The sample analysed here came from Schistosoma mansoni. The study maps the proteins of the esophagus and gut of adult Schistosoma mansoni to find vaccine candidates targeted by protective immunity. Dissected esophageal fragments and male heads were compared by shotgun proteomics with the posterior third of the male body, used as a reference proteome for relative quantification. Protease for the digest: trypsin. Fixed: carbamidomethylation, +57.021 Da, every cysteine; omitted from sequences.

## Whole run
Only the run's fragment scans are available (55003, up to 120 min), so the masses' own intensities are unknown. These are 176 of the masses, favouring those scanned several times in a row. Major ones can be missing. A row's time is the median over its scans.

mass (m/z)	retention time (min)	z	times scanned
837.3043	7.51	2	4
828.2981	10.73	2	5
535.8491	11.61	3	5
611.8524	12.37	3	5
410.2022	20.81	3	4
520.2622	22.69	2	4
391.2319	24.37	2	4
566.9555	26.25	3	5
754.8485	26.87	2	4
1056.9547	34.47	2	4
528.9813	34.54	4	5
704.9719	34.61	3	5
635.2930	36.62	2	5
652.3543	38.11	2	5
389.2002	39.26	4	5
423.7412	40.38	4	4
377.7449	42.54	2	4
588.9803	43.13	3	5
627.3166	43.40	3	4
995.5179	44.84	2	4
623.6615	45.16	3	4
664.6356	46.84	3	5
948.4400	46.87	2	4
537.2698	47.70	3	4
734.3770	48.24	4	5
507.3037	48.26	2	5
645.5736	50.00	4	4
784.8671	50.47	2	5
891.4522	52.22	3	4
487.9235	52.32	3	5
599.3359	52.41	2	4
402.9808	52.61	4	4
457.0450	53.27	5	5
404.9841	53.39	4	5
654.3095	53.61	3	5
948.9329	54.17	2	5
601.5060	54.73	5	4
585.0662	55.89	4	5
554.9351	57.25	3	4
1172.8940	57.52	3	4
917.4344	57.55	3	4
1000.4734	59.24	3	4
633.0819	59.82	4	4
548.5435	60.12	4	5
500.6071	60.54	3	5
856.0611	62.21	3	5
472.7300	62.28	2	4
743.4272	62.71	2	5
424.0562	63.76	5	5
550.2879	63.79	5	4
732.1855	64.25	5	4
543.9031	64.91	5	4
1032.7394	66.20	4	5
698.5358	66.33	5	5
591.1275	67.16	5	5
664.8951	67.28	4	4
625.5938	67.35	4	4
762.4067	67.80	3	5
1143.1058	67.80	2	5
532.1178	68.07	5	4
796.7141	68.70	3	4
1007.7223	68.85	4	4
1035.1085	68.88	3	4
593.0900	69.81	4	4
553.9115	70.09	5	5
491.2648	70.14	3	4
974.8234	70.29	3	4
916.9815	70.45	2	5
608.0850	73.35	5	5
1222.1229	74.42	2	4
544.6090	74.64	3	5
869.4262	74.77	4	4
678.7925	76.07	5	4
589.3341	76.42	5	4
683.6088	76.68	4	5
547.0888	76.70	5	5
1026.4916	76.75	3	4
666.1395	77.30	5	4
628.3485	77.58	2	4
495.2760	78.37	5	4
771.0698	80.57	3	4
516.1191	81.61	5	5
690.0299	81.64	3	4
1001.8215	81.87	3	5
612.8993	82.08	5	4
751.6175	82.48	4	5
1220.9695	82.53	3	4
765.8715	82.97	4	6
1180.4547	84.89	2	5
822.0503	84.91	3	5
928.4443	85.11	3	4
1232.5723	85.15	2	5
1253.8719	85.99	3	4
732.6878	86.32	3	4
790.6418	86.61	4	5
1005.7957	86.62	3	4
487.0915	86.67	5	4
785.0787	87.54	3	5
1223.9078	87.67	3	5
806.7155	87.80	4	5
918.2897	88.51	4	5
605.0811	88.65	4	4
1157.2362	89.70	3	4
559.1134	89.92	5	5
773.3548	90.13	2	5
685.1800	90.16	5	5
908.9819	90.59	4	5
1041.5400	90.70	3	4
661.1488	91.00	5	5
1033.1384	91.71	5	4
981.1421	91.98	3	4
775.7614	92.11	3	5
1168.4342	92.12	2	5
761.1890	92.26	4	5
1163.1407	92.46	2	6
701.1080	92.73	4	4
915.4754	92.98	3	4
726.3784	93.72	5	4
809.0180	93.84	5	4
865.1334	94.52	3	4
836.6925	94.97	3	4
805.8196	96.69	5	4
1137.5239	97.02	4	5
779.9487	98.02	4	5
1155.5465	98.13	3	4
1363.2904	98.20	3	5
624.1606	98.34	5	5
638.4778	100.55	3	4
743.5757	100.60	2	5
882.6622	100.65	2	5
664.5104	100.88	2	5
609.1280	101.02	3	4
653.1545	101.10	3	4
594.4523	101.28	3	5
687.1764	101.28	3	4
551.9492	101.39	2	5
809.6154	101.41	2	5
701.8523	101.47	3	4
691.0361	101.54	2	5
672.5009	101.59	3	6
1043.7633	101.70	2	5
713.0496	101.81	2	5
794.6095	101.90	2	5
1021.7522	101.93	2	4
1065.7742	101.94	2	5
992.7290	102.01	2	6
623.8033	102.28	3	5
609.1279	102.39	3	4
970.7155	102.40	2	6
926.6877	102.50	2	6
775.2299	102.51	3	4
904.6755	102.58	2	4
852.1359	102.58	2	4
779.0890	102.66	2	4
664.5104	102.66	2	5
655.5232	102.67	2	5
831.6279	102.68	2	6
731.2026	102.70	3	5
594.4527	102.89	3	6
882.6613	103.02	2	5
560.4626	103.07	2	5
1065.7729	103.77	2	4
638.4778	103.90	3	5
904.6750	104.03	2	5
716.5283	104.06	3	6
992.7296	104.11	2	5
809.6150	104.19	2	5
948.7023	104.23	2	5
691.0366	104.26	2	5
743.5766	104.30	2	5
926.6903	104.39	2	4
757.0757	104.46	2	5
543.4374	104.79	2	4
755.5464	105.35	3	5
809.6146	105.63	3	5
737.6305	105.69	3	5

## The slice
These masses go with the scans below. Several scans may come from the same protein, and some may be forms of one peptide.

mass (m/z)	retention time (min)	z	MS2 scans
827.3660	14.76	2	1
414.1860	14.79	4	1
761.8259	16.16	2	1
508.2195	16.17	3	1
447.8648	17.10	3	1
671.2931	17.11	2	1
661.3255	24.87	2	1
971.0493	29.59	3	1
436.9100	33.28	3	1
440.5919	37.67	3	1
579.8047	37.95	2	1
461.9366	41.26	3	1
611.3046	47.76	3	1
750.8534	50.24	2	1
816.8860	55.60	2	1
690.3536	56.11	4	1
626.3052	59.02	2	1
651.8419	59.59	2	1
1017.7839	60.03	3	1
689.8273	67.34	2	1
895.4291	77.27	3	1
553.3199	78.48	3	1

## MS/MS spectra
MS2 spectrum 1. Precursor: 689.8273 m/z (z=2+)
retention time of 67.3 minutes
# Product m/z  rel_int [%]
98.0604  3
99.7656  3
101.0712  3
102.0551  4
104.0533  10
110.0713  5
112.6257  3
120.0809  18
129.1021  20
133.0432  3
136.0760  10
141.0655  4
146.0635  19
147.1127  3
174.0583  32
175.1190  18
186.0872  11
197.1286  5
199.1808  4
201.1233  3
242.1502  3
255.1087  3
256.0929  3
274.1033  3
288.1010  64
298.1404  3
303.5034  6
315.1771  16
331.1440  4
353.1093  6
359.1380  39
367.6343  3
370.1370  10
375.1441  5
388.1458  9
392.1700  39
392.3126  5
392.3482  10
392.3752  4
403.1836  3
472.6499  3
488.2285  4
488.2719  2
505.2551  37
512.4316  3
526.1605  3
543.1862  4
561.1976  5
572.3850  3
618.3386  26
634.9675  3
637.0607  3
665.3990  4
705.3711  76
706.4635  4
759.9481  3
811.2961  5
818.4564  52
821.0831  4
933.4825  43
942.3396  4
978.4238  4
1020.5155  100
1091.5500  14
Top hit: (ac)-MNASDLSIIGCR
Confidence: high
Other candidates: n/a
From: FFD domain-containing protein (A0A5K4F8M9)
Annotation:
1020.5155 → y9
705.3711 → y6
288.1010 → b2
818.4564 → y7
933.4825 → y8
392.1700 → y3
359.1380 → b3
505.2551 → y4
174.0583 → b1
618.3386 → y5
146.0635 → a1
175.1190 → y1
1091.5500 → y10
186.0872 → internal-NA
104.0533 → imm. M
388.1458 → internal-NASD
375.1441 → y3-NH3
561.1976 → b5
331.1440 → a3
488.2285 → y4-NH3
543.1862 → b5-H2O
256.0929 → internal-ASD-H2O
274.1033 → internal-ASD
201.1233 → internal-LS
403.1836 → internal-SDLS
133.0432 → imm. C(cam)

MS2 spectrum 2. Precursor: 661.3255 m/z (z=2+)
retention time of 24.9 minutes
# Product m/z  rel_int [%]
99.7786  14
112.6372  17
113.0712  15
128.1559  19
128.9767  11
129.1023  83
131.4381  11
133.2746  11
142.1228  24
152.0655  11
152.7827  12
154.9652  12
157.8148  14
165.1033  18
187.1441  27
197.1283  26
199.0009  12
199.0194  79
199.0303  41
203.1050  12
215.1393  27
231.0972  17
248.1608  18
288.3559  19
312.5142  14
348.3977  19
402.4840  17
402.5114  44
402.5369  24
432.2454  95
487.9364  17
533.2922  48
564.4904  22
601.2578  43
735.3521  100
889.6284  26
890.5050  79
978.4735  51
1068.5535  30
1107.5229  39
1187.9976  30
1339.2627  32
Top hit: LTEGSVSDTPSTK
Confidence: high
Other candidates: n/a
From: Supervillin (A0A5K4F3P0)
Annotation:
735.3521 → y7
432.2454 → y4
129.1023 → y1-H2O
978.4735 → y10
533.2922 → y5
1107.5229 → y11
187.1441 → a2
215.1393 → b2
197.1283 → b2-H2O
248.1608 → y2

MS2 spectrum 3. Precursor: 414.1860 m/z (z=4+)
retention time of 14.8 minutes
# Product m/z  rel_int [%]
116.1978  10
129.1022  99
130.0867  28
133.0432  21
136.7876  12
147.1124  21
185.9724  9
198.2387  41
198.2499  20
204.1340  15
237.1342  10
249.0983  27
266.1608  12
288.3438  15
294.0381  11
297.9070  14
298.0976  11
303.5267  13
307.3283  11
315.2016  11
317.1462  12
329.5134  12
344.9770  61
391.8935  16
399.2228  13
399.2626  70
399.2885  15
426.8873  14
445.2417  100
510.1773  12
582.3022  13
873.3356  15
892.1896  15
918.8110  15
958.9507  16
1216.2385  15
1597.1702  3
Top hit: AQHCETGCHKPGSGK
Confidence: fairly high
Other candidates: n/a
From: Tes115 (A0A5K4F8E5)
Annotation:
445.2417 → y5
129.1022 → y1-H2O
130.0867 → y1-NH3
249.0983 → b4^2+
133.0432 → imm. C(cam)
147.1124 → y1
204.1340 → y2

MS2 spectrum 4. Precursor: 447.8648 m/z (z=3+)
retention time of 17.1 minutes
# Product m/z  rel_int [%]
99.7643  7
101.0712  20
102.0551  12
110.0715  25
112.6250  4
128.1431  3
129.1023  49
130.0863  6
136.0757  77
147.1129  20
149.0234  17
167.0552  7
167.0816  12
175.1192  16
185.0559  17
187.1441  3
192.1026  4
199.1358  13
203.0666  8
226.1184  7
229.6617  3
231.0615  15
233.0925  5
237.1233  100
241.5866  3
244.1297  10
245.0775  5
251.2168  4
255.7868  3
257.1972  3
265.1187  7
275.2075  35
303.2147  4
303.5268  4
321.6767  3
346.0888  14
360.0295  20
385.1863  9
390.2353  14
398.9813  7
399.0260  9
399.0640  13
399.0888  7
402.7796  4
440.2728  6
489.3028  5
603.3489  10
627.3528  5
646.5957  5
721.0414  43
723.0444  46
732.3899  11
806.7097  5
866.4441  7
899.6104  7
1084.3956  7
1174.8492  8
Top hit: TYDDDENVDKK
Confidence: high
Other candidates: n/a
From: BCL domain-containing protein (A0A5K4EZG3)
Annotation:
237.1233 → a2
136.0757 → imm. Y
129.1023 → y1-H2O
275.2075 → y2
147.1129 → y1
390.2353 → y3
346.0888 → internal-DDD
102.0551 → imm. E
732.3899 → y6
603.3489 → y5
265.1187 → b2
130.0863 → y1-NH3
489.3028 → y4
257.1972 → y2-H2O

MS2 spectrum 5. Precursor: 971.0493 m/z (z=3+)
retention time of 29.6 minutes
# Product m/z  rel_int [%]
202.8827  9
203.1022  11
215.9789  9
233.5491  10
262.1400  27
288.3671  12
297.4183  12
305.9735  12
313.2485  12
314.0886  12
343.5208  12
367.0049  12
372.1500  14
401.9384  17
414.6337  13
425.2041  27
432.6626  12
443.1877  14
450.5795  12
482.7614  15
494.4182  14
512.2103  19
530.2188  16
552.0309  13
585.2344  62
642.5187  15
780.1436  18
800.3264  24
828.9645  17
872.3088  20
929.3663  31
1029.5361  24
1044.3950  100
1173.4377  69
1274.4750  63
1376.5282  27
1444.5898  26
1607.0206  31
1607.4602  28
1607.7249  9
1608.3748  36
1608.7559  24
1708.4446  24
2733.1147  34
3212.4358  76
Top hit: TGSSGASVDNAENDGSSTTEDENTCYDK
Confidence: fairly high
Other candidates: n/a
From: FFD domain-containing protein (A0A5K4F8M9)
Annotation:
1044.3950 → y8
1173.4377 → y9
1274.4750 → y10
585.2344 → y4
929.3663 → y7
425.2041 → y3
262.1400 → y2
800.3264 → y6
530.2188 → b7-H2O
372.1500 → b5-H2O
443.1877 → b6-H2O
203.1022 → internal-TT

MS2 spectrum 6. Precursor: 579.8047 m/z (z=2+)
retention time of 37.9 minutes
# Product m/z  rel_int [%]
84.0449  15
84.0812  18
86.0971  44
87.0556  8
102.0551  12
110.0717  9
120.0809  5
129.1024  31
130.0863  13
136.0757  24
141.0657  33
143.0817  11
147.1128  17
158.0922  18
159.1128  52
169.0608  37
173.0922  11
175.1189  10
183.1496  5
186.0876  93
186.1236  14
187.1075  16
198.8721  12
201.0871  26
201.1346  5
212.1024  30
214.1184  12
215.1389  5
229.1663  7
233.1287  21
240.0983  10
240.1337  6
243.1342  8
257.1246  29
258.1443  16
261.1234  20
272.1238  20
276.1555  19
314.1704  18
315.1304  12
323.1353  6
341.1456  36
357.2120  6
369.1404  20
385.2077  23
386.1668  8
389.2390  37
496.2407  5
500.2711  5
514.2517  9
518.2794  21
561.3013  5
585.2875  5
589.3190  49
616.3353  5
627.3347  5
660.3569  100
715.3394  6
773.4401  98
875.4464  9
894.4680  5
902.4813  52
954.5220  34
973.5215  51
Top hit: ANAELAAELEK
Confidence: high
Other candidates: n/a
From: FFD domain-containing protein (A0A5K4F8M9)
Annotation:
660.3569 → y6
773.4401 → y7
186.0876 → b2
902.4813 → y8
973.5215 → y9
589.3190 → y5
86.0971 → imm. L/I
389.2390 → y3
169.0608 → b2-NH3
129.1024 → y1-H2O
257.1246 → b3
201.0871 → internal-AE
385.2077 → internal-AELA
518.2794 → y4
369.1404 → b4-NH3
272.1238 → internal-AAE
276.1555 → y2
314.1704 → internal-AEL
158.0922 → a2
84.0812 → imm. K-NH3
147.1128 → y1
258.1443 → y2-H2O
84.0449 → imm. E-H2O
130.0863 → y1-NH3
102.0551 → imm. E
315.1304 → internal-NAE
173.0922 → internal-AE-CO
143.0817 → internal-AA
240.0983 → b3-NH3
87.0556 → imm. N
243.1342 → internal-EL
386.1668 → b4
215.1389 → internal-EL-CO
500.2711 → y4-H2O

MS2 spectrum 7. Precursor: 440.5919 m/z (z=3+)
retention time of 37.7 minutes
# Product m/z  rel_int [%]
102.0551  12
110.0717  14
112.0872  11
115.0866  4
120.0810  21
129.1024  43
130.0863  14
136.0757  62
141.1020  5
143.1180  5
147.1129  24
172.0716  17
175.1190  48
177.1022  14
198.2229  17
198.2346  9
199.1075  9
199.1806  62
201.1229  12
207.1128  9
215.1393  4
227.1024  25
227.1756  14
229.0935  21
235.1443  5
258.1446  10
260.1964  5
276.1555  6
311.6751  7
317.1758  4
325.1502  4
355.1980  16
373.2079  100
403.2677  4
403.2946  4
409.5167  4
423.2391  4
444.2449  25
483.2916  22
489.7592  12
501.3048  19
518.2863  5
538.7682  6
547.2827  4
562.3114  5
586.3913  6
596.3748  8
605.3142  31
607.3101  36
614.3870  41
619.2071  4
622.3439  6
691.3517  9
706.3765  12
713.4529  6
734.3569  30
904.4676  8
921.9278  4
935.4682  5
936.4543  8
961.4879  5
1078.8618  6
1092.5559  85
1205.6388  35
Top hit: KTGITLVYAPEK
Confidence: high
Other candidates: n/a
From: BCL domain-containing protein (A0A5K4EZG3)
Annotation:
373.2079 → y3
136.0757 → imm. Y
129.1024 → y1-H2O
614.3870 → b6
607.3101 → y5
444.2449 → y4
147.1129 → y1
483.2916 → b5-H2O
501.3048 → b5
355.1980 → y3-H2O
130.0863 → y1-NH3
706.3765 → y6
102.0551 → imm. E
258.1446 → y2-H2O
596.3748 → b6-H2O
713.4529 → b7
276.1555 → y2
586.3913 → a6

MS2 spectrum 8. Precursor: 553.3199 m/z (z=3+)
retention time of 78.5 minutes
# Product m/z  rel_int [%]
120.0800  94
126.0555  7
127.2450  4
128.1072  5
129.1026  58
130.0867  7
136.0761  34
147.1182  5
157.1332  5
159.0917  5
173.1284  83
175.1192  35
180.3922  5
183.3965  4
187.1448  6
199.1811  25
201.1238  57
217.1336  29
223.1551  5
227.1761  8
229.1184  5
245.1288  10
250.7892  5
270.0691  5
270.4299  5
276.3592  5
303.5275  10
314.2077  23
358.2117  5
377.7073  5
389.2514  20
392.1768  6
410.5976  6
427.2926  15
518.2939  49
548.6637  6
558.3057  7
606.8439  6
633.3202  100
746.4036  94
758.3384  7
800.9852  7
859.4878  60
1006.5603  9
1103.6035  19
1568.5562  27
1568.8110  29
Top hit: SLLLQPFLLDETIR
Confidence: high
Other candidates: n/a
From: Elongation factor Ts, mitochondrial (G4V8Y1)
Annotation:
633.3202 → y5
746.4036 → y6
120.0800 → imm. F
173.1284 → a2
859.4878 → y7
201.1238 → b2
518.2939 → y4
175.1192 → y1
217.1336 → internal-PF-CO
199.1811 → internal-LL-CO
314.2077 → b3
389.2514 → y3
1103.6035 → y9
427.2926 → b4
245.1288 → internal-PF
1006.5603 → y8
227.1761 → internal-LL
229.1184 → internal-LD
358.2117 → internal-PFL

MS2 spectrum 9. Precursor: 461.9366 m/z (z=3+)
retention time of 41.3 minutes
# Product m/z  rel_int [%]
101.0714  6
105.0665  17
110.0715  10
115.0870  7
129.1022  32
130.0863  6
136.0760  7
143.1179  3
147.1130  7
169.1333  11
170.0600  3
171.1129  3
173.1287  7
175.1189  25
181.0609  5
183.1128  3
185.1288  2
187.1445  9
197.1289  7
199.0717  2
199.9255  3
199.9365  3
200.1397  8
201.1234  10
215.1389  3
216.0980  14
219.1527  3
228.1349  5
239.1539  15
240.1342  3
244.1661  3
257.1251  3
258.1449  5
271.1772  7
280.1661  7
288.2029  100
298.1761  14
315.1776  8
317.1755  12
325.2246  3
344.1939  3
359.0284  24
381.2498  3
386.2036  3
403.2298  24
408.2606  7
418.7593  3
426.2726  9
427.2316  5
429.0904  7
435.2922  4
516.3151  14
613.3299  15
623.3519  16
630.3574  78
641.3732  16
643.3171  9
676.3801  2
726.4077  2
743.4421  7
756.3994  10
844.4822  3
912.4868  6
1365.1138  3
Top hit: SQKPVTINIDLR
Confidence: high
Other candidates: n/a
From: BCL domain-containing protein (A0A5K4EZG3)
Annotation:
288.2029 → y2
630.3574 → y5
175.1189 → y1
403.2298 → y3
623.3519 → b6-H2O
613.3299 → y5-NH3
516.3151 → y4
216.0980 → b2
298.1761 → internal-PVT
169.1333 → internal-PV-CO
201.1234 → internal-VT
426.2726 → internal-KPVT
187.1445 → internal-TI-CO
200.1397 → internal-IN-CO
743.4421 → y6
280.1661 → internal-PVT-H2O
197.1289 → internal-PV
173.1287 → internal-VT-CO
271.1772 → y2-NH3
101.0714 → imm. Q
228.1349 → internal-IN
386.2036 → y3-NH3
215.1389 → internal-TI
183.1128 → internal-VT-H2O
844.4822 → y7
325.2246 → internal-KPV
344.1939 → b3
726.4077 → y6-NH3
199.0717 → b2-NH3

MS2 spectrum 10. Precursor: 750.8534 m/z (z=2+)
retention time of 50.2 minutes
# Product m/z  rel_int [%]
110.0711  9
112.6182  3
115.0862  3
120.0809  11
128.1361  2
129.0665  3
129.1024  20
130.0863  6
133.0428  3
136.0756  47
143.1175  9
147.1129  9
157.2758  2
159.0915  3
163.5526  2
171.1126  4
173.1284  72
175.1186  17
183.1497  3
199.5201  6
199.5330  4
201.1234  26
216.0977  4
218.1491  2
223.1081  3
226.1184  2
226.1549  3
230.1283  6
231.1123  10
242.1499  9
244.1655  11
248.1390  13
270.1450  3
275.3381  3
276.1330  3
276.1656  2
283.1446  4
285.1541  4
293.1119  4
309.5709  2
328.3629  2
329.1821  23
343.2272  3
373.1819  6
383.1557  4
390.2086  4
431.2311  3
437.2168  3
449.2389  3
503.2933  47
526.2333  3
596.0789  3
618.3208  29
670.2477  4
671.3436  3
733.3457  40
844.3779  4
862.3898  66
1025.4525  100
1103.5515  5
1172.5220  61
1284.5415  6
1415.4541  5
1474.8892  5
Top hit: SLQFYEDDLNTR
Confidence: high
Other candidates: n/a
From: C2H2-type domain-containing protein (A0A5K4FBN3)
Annotation:
1025.4525 → y8
173.1284 → a2
862.3898 → y7
1172.5220 → y9
136.0756 → imm. Y
503.2933 → y4
733.3457 → y6
618.3208 → y5
201.1234 → b2
329.1821 → b3
175.1186 → y1
248.1390 → internal-QF-CO
120.0809 → imm. F
242.1499 → internal-LQ
373.1819 → y3-NH3
216.0977 → internal-NT
844.3779 → y7-H2O
390.2086 → y3
293.1119 → internal-YE
276.1330 → internal-QF
276.1656 → y2

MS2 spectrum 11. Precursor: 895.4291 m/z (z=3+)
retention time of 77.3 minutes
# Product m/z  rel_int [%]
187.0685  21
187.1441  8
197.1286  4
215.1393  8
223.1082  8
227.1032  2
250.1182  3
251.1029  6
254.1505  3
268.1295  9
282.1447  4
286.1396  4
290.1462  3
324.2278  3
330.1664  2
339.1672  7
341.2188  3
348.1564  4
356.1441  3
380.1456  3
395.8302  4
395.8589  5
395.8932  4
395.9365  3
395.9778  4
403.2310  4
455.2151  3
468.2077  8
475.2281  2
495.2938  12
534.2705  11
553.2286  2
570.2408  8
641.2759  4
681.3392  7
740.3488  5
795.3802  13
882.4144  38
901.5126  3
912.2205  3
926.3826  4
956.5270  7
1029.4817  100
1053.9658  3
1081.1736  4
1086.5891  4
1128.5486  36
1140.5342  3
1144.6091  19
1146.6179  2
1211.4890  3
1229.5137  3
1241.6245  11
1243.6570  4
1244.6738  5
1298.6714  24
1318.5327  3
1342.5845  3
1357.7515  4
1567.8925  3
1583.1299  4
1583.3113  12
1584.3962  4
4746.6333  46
Top hit: LTPSTPEEVDASSELVFSNFMIDR
Confidence: fairly high
Other candidates: n/a
From: BCL domain-containing protein (A0A5K4EZG3)
Annotation:
1029.4817 → y8
882.4144 → y7
1128.5486 → y9
795.3802 → y6
1241.6245 → y10
534.2705 → y4
268.1295 → internal-TPS-H2O
215.1393 → b2
570.2408 → internal-PEEVD
187.1441 → a2
681.3392 → y5
286.1396 → internal-TPS
641.2759 → internal-PSTPEE
403.2310 → y3
197.1286 → b2-H2O
290.1462 → y2
356.1441 → internal-PEE
1140.5342 → b11
455.2151 → internal-PEEV
330.1664 → internal-SEL
227.1032 → internal-PE

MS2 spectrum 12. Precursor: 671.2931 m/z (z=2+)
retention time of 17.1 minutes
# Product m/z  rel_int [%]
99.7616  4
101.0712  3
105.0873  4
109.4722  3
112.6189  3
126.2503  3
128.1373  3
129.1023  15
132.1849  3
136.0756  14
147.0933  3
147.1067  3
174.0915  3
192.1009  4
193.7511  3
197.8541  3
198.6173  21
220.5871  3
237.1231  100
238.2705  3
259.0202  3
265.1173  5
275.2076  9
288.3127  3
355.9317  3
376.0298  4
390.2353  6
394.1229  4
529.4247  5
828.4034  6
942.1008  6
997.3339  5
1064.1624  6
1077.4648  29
Same neutral mass as scan 4, at another charge and at about the same time. The peaks in common include scan 4's b2, y2 and y3.
Top hit: TYDDDENVDKK
Confidence: fairly high
Other candidates: n/a
From: BCL domain-containing protein (A0A5K4EZG3)
Annotation:
237.1231 → a2
1077.4648 → y9
129.1023 → y1-H2O
136.0756 → imm. Y
275.2076 → y2
390.2353 → y3
265.1173 → b2
394.1229 → internal-YDD

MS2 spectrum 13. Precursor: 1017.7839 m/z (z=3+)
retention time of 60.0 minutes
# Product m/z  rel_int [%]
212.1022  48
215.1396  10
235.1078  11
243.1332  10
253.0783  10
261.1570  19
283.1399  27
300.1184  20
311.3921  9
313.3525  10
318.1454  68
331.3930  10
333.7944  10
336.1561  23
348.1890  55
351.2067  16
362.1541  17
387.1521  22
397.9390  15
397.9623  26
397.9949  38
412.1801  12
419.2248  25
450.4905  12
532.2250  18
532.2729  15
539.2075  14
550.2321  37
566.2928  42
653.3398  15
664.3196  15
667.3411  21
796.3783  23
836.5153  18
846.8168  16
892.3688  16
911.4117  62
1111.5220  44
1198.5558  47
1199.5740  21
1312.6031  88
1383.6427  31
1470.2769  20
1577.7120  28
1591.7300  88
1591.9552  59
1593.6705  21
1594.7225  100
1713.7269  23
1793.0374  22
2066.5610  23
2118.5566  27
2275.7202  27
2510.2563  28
Top hit: TSFMTISDPSDSSTPNANSSLDETFASNK
Confidence: fairly high
Other candidates: n/a
From: BCL domain-containing protein (A0A5K4EZG3)
Annotation:
1594.7225 → y15
1312.6031 → y12
318.1454 → b3-H2O
911.4117 → y8
348.1890 → y3
212.1022 → internal-PN
1198.5558 → y11
1111.5220 → y10
566.2928 → y5
550.2321 → b5-H2O
1383.6427 → y13
1577.7120 → y15-NH3
283.1399 → internal-PNA
419.2248 → y4
796.3783 → y7
336.1561 → b3
387.1521 → internal-SDPS
667.3411 → y6
300.1184 → internal-SDP
261.1570 → y2
235.1078 → internal-SF
215.1396 → internal-TI

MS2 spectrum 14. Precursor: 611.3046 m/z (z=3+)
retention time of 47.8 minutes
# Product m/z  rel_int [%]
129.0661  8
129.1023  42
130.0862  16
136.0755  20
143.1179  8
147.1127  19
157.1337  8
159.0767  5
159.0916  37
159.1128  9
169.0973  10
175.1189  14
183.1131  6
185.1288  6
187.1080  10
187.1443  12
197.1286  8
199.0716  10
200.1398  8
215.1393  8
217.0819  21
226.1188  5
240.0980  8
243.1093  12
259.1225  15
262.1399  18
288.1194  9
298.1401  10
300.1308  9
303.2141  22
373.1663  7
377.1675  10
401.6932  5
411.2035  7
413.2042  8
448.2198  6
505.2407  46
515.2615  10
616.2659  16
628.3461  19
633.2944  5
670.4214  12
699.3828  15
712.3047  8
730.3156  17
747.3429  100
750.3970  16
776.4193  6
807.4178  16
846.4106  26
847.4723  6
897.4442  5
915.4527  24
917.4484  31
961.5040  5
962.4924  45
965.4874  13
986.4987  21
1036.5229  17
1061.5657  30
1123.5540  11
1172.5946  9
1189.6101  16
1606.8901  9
Top hit: AKEWLASEAVNQGWDK
Confidence: high
Other candidates: n/a
From: Elongation factor Ts, mitochondrial (G4V8Y1)
Annotation:
747.3429 → y6
505.2407 → y4
129.1023 → y1-H2O
159.0916 → imm. W
917.4484 → y8
846.4106 → y7
915.4527 → b8
217.0819 → internal-SE
986.4987 → b9
147.1127 → y1
628.3461 → b5
262.1399 → y2
730.3156 → y6-NH3
130.0862 → y1-NH3
699.3828 → b6
243.1093 → internal-NQ
199.0716 → internal-SE-H2O
515.2615 → b4
300.1308 → internal-NQG
288.1194 → internal-ASE
200.1398 → b2
157.1337 → internal-LA-CO
185.1288 → internal-LA
183.1131 → b2-NH3
448.2198 → y3
159.0767 → internal-AS
897.4442 → b8-H2O
633.2944 → y5

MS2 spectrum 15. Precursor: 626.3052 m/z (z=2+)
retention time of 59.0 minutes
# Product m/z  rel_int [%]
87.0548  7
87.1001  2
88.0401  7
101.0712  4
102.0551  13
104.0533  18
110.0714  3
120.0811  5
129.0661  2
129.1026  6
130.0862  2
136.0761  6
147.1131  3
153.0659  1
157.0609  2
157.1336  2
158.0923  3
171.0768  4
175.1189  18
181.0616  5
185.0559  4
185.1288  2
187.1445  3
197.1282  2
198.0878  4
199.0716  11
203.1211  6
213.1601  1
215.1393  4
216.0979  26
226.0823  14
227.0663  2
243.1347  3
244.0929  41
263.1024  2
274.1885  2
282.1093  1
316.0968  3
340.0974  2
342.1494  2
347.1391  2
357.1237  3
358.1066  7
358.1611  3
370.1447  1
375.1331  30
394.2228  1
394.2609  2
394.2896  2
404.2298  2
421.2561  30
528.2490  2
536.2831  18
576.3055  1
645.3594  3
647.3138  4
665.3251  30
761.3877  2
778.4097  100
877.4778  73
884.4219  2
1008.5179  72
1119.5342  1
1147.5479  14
Top hit: NEMVLEDFVR
Confidence: high
Other candidates: n/a
From: Elongation factor Ts, mitochondrial (G4V8Y1)
Annotation:
778.4097 → y6
877.4778 → y7
1008.5179 → y8
244.0929 → b2
421.2561 → y3
665.3251 → y5
375.1331 → b3
216.0979 → a2
536.2831 → y4
175.1189 → y1
104.0533 → imm. M
226.0823 → b2-H2O
102.0551 → imm. E
88.0401 → imm. D
87.0548 → a1
358.1066 → b3-NH3
120.0811 → imm. F
215.1393 → internal-LE-CO
647.3138 → y5-H2O
158.0923 → y1-NH3
243.1347 → internal-LE
357.1237 → b3-H2O
358.1611 → internal-LED
227.0663 → b2-NH3
761.3877 → y6-NH3
404.2298 → y3-NH3
347.1391 → a3
274.1885 → y2
263.1024 → internal-DF
213.1601 → internal-VL

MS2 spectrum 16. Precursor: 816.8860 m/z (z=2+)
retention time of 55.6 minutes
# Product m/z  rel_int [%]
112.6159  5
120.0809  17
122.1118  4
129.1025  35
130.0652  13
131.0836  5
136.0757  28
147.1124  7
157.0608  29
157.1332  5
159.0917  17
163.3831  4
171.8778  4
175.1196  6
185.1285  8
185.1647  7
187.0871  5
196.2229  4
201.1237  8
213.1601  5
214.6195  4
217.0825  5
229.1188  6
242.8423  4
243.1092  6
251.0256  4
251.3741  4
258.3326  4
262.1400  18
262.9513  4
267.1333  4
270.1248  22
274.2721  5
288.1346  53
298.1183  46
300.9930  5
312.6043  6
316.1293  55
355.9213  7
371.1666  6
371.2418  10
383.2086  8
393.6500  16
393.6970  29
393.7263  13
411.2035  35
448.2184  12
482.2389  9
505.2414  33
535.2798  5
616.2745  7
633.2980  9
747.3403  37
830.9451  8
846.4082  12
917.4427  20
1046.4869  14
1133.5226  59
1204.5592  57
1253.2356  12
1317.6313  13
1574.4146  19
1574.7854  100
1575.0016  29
Relative to scan 14, this peptide measures about 199.13 Da lighter. The peaks in common include that scan's y1, y2, y3, y4, y5, y6, y7 and y8. Shifted by that mass: scan 14's b4 to 316.1293 (b2 here).
Top hit: EWLASEAVNQGWDK
Confidence: high
Other candidates: n/a
From: Elongation factor Ts, mitochondrial (G4V8Y1)
Annotation:
1133.5226 → y10
1204.5592 → y11
316.1293 → b2
288.1346 → a2
298.1183 → b2-H2O
747.3403 → y6
129.1025 → y1-H2O
411.2035 → b3-H2O
505.2414 → y4
917.4427 → y8
262.1400 → y2
159.0917 → imm. W
1046.4869 → y9
1317.6313 → y12
448.2184 → y3
846.4082 → y7
633.2980 → y5
482.2389 → b4-H2O
185.1285 → internal-LA
147.1124 → y1
616.2745 → y5-NH3
243.1092 → internal-NQ
157.1332 → internal-LA-CO
217.0825 → internal-SE

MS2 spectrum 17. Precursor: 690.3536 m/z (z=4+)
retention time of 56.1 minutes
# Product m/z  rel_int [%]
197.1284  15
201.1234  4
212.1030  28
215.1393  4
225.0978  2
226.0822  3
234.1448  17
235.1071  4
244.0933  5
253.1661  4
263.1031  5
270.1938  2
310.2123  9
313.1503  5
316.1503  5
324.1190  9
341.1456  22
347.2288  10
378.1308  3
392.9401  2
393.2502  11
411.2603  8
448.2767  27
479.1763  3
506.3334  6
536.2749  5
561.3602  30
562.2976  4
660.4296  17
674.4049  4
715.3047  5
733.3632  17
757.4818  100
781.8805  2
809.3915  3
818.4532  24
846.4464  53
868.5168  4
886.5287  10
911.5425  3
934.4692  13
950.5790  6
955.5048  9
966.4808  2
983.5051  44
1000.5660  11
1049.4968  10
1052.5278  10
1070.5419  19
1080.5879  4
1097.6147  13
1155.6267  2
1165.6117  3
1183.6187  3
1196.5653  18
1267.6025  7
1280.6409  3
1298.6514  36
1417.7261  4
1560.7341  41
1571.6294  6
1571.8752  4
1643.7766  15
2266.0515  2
Top hit: IRYEGNLHSIDFDTPNEPVITLSK
Confidence: high
Other candidates: n/a
From: FFD domain-containing protein (A0A5K4F8M9)
Annotation:
757.4818 → y7
846.4464 → b7
983.5051 → b8
1560.7341 → b13
1298.6514 → b11
561.3602 → y5
212.1030 → internal-PN
448.2767 → y4
818.4532 → a7
341.1456 → internal-PNE
1070.5419 → b9
733.3632 → b6
660.4296 → y6
234.1448 → y2
197.1284 → internal-PV
1643.7766 → b14-H2O
1097.6147 → y10
1000.5660 → y9
347.2288 → y3
886.5287 → y8
1052.5278 → b9-H2O
310.2123 → internal-PVI
955.5048 → a8
411.2603 → internal-PVIT
263.1031 → internal-DF
313.1503 → internal-TPN
316.1503 → internal-SID
244.0933 → internal-NE
562.2976 → b4
215.1393 → internal-IT
1080.5879 → y10-NH3
253.1661 → b2-NH3
201.1234 → internal-SI
235.1071 → internal-DF-CO
868.5168 → y8-H2O
378.1308 → internal-DFD
1165.6117 → b10-H2O
1183.6187 → b10
1280.6409 → b11-H2O
226.0822 → internal-NE-H2O
479.1763 → internal-DFDT
270.1938 → b2
225.0978 → internal-HS
966.4808 → b8-NH3
1155.6267 → a10

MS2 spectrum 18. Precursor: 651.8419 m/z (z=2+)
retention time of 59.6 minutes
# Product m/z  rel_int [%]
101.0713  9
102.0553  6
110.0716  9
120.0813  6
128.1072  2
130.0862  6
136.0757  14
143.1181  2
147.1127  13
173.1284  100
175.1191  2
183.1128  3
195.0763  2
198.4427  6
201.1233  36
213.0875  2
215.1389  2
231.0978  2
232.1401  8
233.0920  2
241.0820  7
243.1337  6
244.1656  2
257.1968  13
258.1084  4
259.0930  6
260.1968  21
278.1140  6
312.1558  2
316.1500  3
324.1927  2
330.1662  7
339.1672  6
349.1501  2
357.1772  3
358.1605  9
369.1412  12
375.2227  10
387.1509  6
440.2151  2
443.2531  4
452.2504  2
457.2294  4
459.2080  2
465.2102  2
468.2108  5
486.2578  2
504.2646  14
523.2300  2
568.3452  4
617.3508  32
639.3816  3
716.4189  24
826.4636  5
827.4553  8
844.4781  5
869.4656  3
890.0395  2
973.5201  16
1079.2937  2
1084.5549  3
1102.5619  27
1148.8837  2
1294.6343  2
Top hit: SLEEQVLEDIK
Confidence: high
Other candidates: n/a
From: Putative tetraspanin (A0A3Q0KF36)
Annotation:
173.1284 → a2
201.1233 → b2
617.3508 → y5
1102.5619 → y9
716.4189 → y6
260.1968 → y2
973.5201 → y8
504.2646 → y4
147.1127 → y1
369.1412 → internal-EEQ-H2O
375.2227 → y3
358.1605 → internal-LED
101.0713 → imm. Q
827.4553 → y7-NH3
330.1662 → b3
241.0820 → internal-EE-H2O
102.0553 → imm. E
130.0862 → y1-NH3
243.1337 → internal-LE
387.1509 → internal-EEQ
259.0930 → internal-EE
339.1672 → internal-EQV-H2O
826.4636 → y7-H2O
844.4781 → y7
258.1084 → internal-EQ
457.2294 → internal-VLED
183.1128 → b2-H2O
1084.5549 → y9-H2O
357.1772 → internal-EQV
231.0978 → internal-EE-CO
215.1389 → internal-LE-CO
312.1558 → b3-H2O
459.2080 → b4
486.2578 → y4-H2O

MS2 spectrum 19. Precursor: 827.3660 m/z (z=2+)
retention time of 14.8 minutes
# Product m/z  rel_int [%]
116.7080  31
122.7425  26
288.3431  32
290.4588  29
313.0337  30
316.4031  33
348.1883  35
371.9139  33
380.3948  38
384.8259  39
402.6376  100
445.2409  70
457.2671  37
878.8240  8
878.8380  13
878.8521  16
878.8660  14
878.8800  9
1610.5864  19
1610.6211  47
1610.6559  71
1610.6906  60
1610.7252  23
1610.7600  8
Top hit: AQHCETGCHKPGSGK
Confidence: low
Other candidates: n/a
From: Tes115 (A0A5K4F8E5), if the peptide is right
Annotation:
445.2409 → y5
348.1883 → y4

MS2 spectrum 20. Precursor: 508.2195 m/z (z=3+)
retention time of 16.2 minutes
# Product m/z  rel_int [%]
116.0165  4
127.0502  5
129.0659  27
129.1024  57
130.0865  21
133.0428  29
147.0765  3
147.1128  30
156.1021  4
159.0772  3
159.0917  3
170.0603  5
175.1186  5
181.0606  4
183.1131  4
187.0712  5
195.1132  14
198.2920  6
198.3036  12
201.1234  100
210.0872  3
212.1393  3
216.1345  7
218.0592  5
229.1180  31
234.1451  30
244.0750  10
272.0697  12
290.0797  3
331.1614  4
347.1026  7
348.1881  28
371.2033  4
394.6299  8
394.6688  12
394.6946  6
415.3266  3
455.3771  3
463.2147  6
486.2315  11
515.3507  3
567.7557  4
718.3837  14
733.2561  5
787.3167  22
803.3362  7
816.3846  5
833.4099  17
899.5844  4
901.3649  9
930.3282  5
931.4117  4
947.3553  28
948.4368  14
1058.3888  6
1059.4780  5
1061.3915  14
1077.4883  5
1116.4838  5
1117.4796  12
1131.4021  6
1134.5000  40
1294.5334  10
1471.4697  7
Top hit: VECGEDDRVDNSK
Confidence: high
Other candidates: n/a
From: Elongation factor Ts, mitochondrial (G4V8Y1)
Annotation:
201.1234 → a2
129.1024 → y1-H2O
1134.5000 → y10
229.1180 → b2
234.1451 → y2
147.1128 → y1
133.0428 → imm. C(cam)
348.1881 → y3
130.0865 → y1-NH3
833.4099 → y7
718.3837 → y6
948.4368 → y8
272.0697 → internal-EC-H2O
1117.4796 → y10-NH3
486.2315 → internal-DDRV
1294.5334 → y11
347.1026 → internal-ECG
216.1345 → y2-H2O
463.2147 → y4
218.0592 → internal-CG
816.3846 → y7-NH3
187.0712 → internal-GE
1116.4838 → y10-H2O
1077.4883 → y9
1059.4780 → y9-H2O
567.7557 → y10^2+
931.4117 → y8-NH3
331.1614 → y3-NH3
371.2033 → internal-DRV
290.0797 → internal-EC
159.0772 → internal-GE-CO

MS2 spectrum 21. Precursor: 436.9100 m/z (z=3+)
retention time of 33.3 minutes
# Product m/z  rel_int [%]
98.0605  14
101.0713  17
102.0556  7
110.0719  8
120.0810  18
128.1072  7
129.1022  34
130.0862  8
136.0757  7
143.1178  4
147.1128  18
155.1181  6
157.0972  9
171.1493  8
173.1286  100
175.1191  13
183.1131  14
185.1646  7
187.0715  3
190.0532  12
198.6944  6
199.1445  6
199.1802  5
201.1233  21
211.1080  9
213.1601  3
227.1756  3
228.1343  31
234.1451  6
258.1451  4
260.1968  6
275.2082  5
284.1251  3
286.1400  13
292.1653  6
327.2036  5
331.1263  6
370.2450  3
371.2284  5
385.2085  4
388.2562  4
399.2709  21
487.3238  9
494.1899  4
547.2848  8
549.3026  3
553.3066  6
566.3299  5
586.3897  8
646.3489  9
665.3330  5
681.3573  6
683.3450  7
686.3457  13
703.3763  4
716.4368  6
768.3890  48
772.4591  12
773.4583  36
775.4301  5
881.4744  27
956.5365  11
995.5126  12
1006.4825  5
Top hit: TVLNISDQYKK
Confidence: high
Other candidates: n/a
From: BCL domain-containing protein (A0A5K4EZG3)
Annotation:
173.1286 → a2
768.3890 → y6
129.1022 → y1-H2O
881.4744 → y7
201.1233 → b2
147.1128 → y1
101.0713 → imm. Q
183.1131 → b2-H2O
995.5126 → y8
130.0862 → y1-NH3
136.0757 → imm. Y
331.1263 → internal-SDQ
681.3573 → y5
566.3299 → y4
327.2036 → internal-VLN
275.2082 → y2
494.1899 → internal-SDQY
549.3026 → y4-NH3
Another precursor seems to contribute: VGEVVQLK (2+), giving b2 157.0972, y2 260.1968, b3 286.1400, b4 385.2085, y3 388.2562, y4 487.3238, y5 586.3897, y7 772.4591

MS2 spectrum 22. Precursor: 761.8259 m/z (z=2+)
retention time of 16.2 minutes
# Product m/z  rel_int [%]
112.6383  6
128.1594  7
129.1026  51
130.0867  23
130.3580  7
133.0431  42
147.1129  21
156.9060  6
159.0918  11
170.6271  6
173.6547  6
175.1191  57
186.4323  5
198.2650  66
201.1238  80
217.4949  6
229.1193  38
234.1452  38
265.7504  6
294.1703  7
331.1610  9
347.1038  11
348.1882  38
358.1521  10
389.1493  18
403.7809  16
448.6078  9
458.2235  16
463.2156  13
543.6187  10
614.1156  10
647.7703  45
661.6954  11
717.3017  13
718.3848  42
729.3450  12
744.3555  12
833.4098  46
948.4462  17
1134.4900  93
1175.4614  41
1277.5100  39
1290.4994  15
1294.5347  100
Same neutral mass as scan 20, at another charge and at about the same time. The peaks in common include that scan's y1, y2, y3, y4, y6, y7, y8 and y11.
Top hit: VECGEDDRVDNSK
Confidence: high
Other candidates: n/a
From: Elongation factor Ts, mitochondrial (G4V8Y1)
Annotation:
1294.5347 → y11
201.1238 → a2
129.1026 → y1-H2O
833.4098 → y7
647.7703 → y11^2+
133.0431 → imm. C(cam)
718.3848 → y6
1175.4614 → b10
1277.5100 → y11-NH3
234.1452 → y2
348.1882 → y3
229.1193 → b2
130.0867 → y1-NH3
147.1129 → y1
389.1493 → b3
948.4462 → y8
463.2156 → y4
347.1038 → internal-ECG
331.1610 → y3-NH3

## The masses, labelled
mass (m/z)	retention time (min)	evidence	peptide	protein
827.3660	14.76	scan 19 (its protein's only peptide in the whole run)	AQHCETGCHKPGSGK (uncertain)	Tes115 (A0A5K4F8E5), if the peptide is right (rests on one peptide)
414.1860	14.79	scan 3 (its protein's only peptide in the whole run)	AQHCETGCHKPGSGK	Tes115 (A0A5K4F8E5) (rests on one peptide)
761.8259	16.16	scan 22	VECGEDDRVDNSK	Elongation factor Ts, mitochondrial (G4V8Y1)
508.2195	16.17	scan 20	VECGEDDRVDNSK	Elongation factor Ts, mitochondrial (G4V8Y1)
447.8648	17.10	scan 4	TYDDDENVDKK	BCL domain-containing protein (A0A5K4EZG3)
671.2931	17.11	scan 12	TYDDDENVDKK	BCL domain-containing protein (A0A5K4EZG3)
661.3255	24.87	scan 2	LTEGSVSDTPSTK	Supervillin (A0A5K4F3P0)
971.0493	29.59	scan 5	TGSSGASVDNAENDGSSTTEDENTCYDK	FFD domain-containing protein (A0A5K4F8M9)
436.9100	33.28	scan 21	TVLNISDQYKK	BCL domain-containing protein (A0A5K4EZG3)
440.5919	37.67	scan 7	KTGITLVYAPEK	BCL domain-containing protein (A0A5K4EZG3)
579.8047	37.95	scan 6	ANAELAAELEK	FFD domain-containing protein (A0A5K4F8M9)
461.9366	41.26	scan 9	SQKPVTINIDLR	BCL domain-containing protein (A0A5K4EZG3)
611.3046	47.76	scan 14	AKEWLASEAVNQGWDK	Elongation factor Ts, mitochondrial (G4V8Y1)
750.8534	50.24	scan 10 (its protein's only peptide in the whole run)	SLQFYEDDLNTR	C2H2-type domain-containing protein (A0A5K4FBN3) (rests on one peptide)
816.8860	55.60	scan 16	EWLASEAVNQGWDK	Elongation factor Ts, mitochondrial (G4V8Y1)
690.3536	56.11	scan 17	IRYEGNLHSIDFDTPNEPVITLSK	FFD domain-containing protein (A0A5K4F8M9)
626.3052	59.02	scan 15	NEMVLEDFVR	Elongation factor Ts, mitochondrial (G4V8Y1)
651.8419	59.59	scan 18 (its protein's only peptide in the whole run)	SLEEQVLEDIK	Putative tetraspanin (A0A3Q0KF36) (rests on one peptide)
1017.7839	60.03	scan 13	TSFMTISDPSDSSTPNANSSLDETFASNK	BCL domain-containing protein (A0A5K4EZG3)
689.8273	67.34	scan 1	(ac)-MNASDLSIIGCR	FFD domain-containing protein (A0A5K4F8M9)
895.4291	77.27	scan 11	LTPSTPEEVDASSELVFSNFMIDR	BCL domain-containing protein (A0A5K4EZG3)
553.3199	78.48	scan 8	SLLLQPFLLDETIR	Elongation factor Ts, mitochondrial (G4V8Y1)

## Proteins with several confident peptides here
- Scans 1, 5, 6 and 17: 4 peptides of FFD domain-containing protein (A0A5K4F8M9). These scans cover residues 1-12, 21-44, 327-337 and 344-371 of its 470 residues.
- Scans 4, 7, 9, 11, 12, 13 and 21: 6 peptides of BCL domain-containing protein (A0A5K4EZG3). These scans cover residues 22-50, 87-98, 361-371, 458-469, 474-497 and 669-679 of its 741 residues.
- Scans 8, 14, 15, 16, 20 and 22: 5 peptides of Elongation factor Ts, mitochondrial (G4V8Y1). These scans cover residues 60-75, 269-282 and 290-312 of its 314 residues.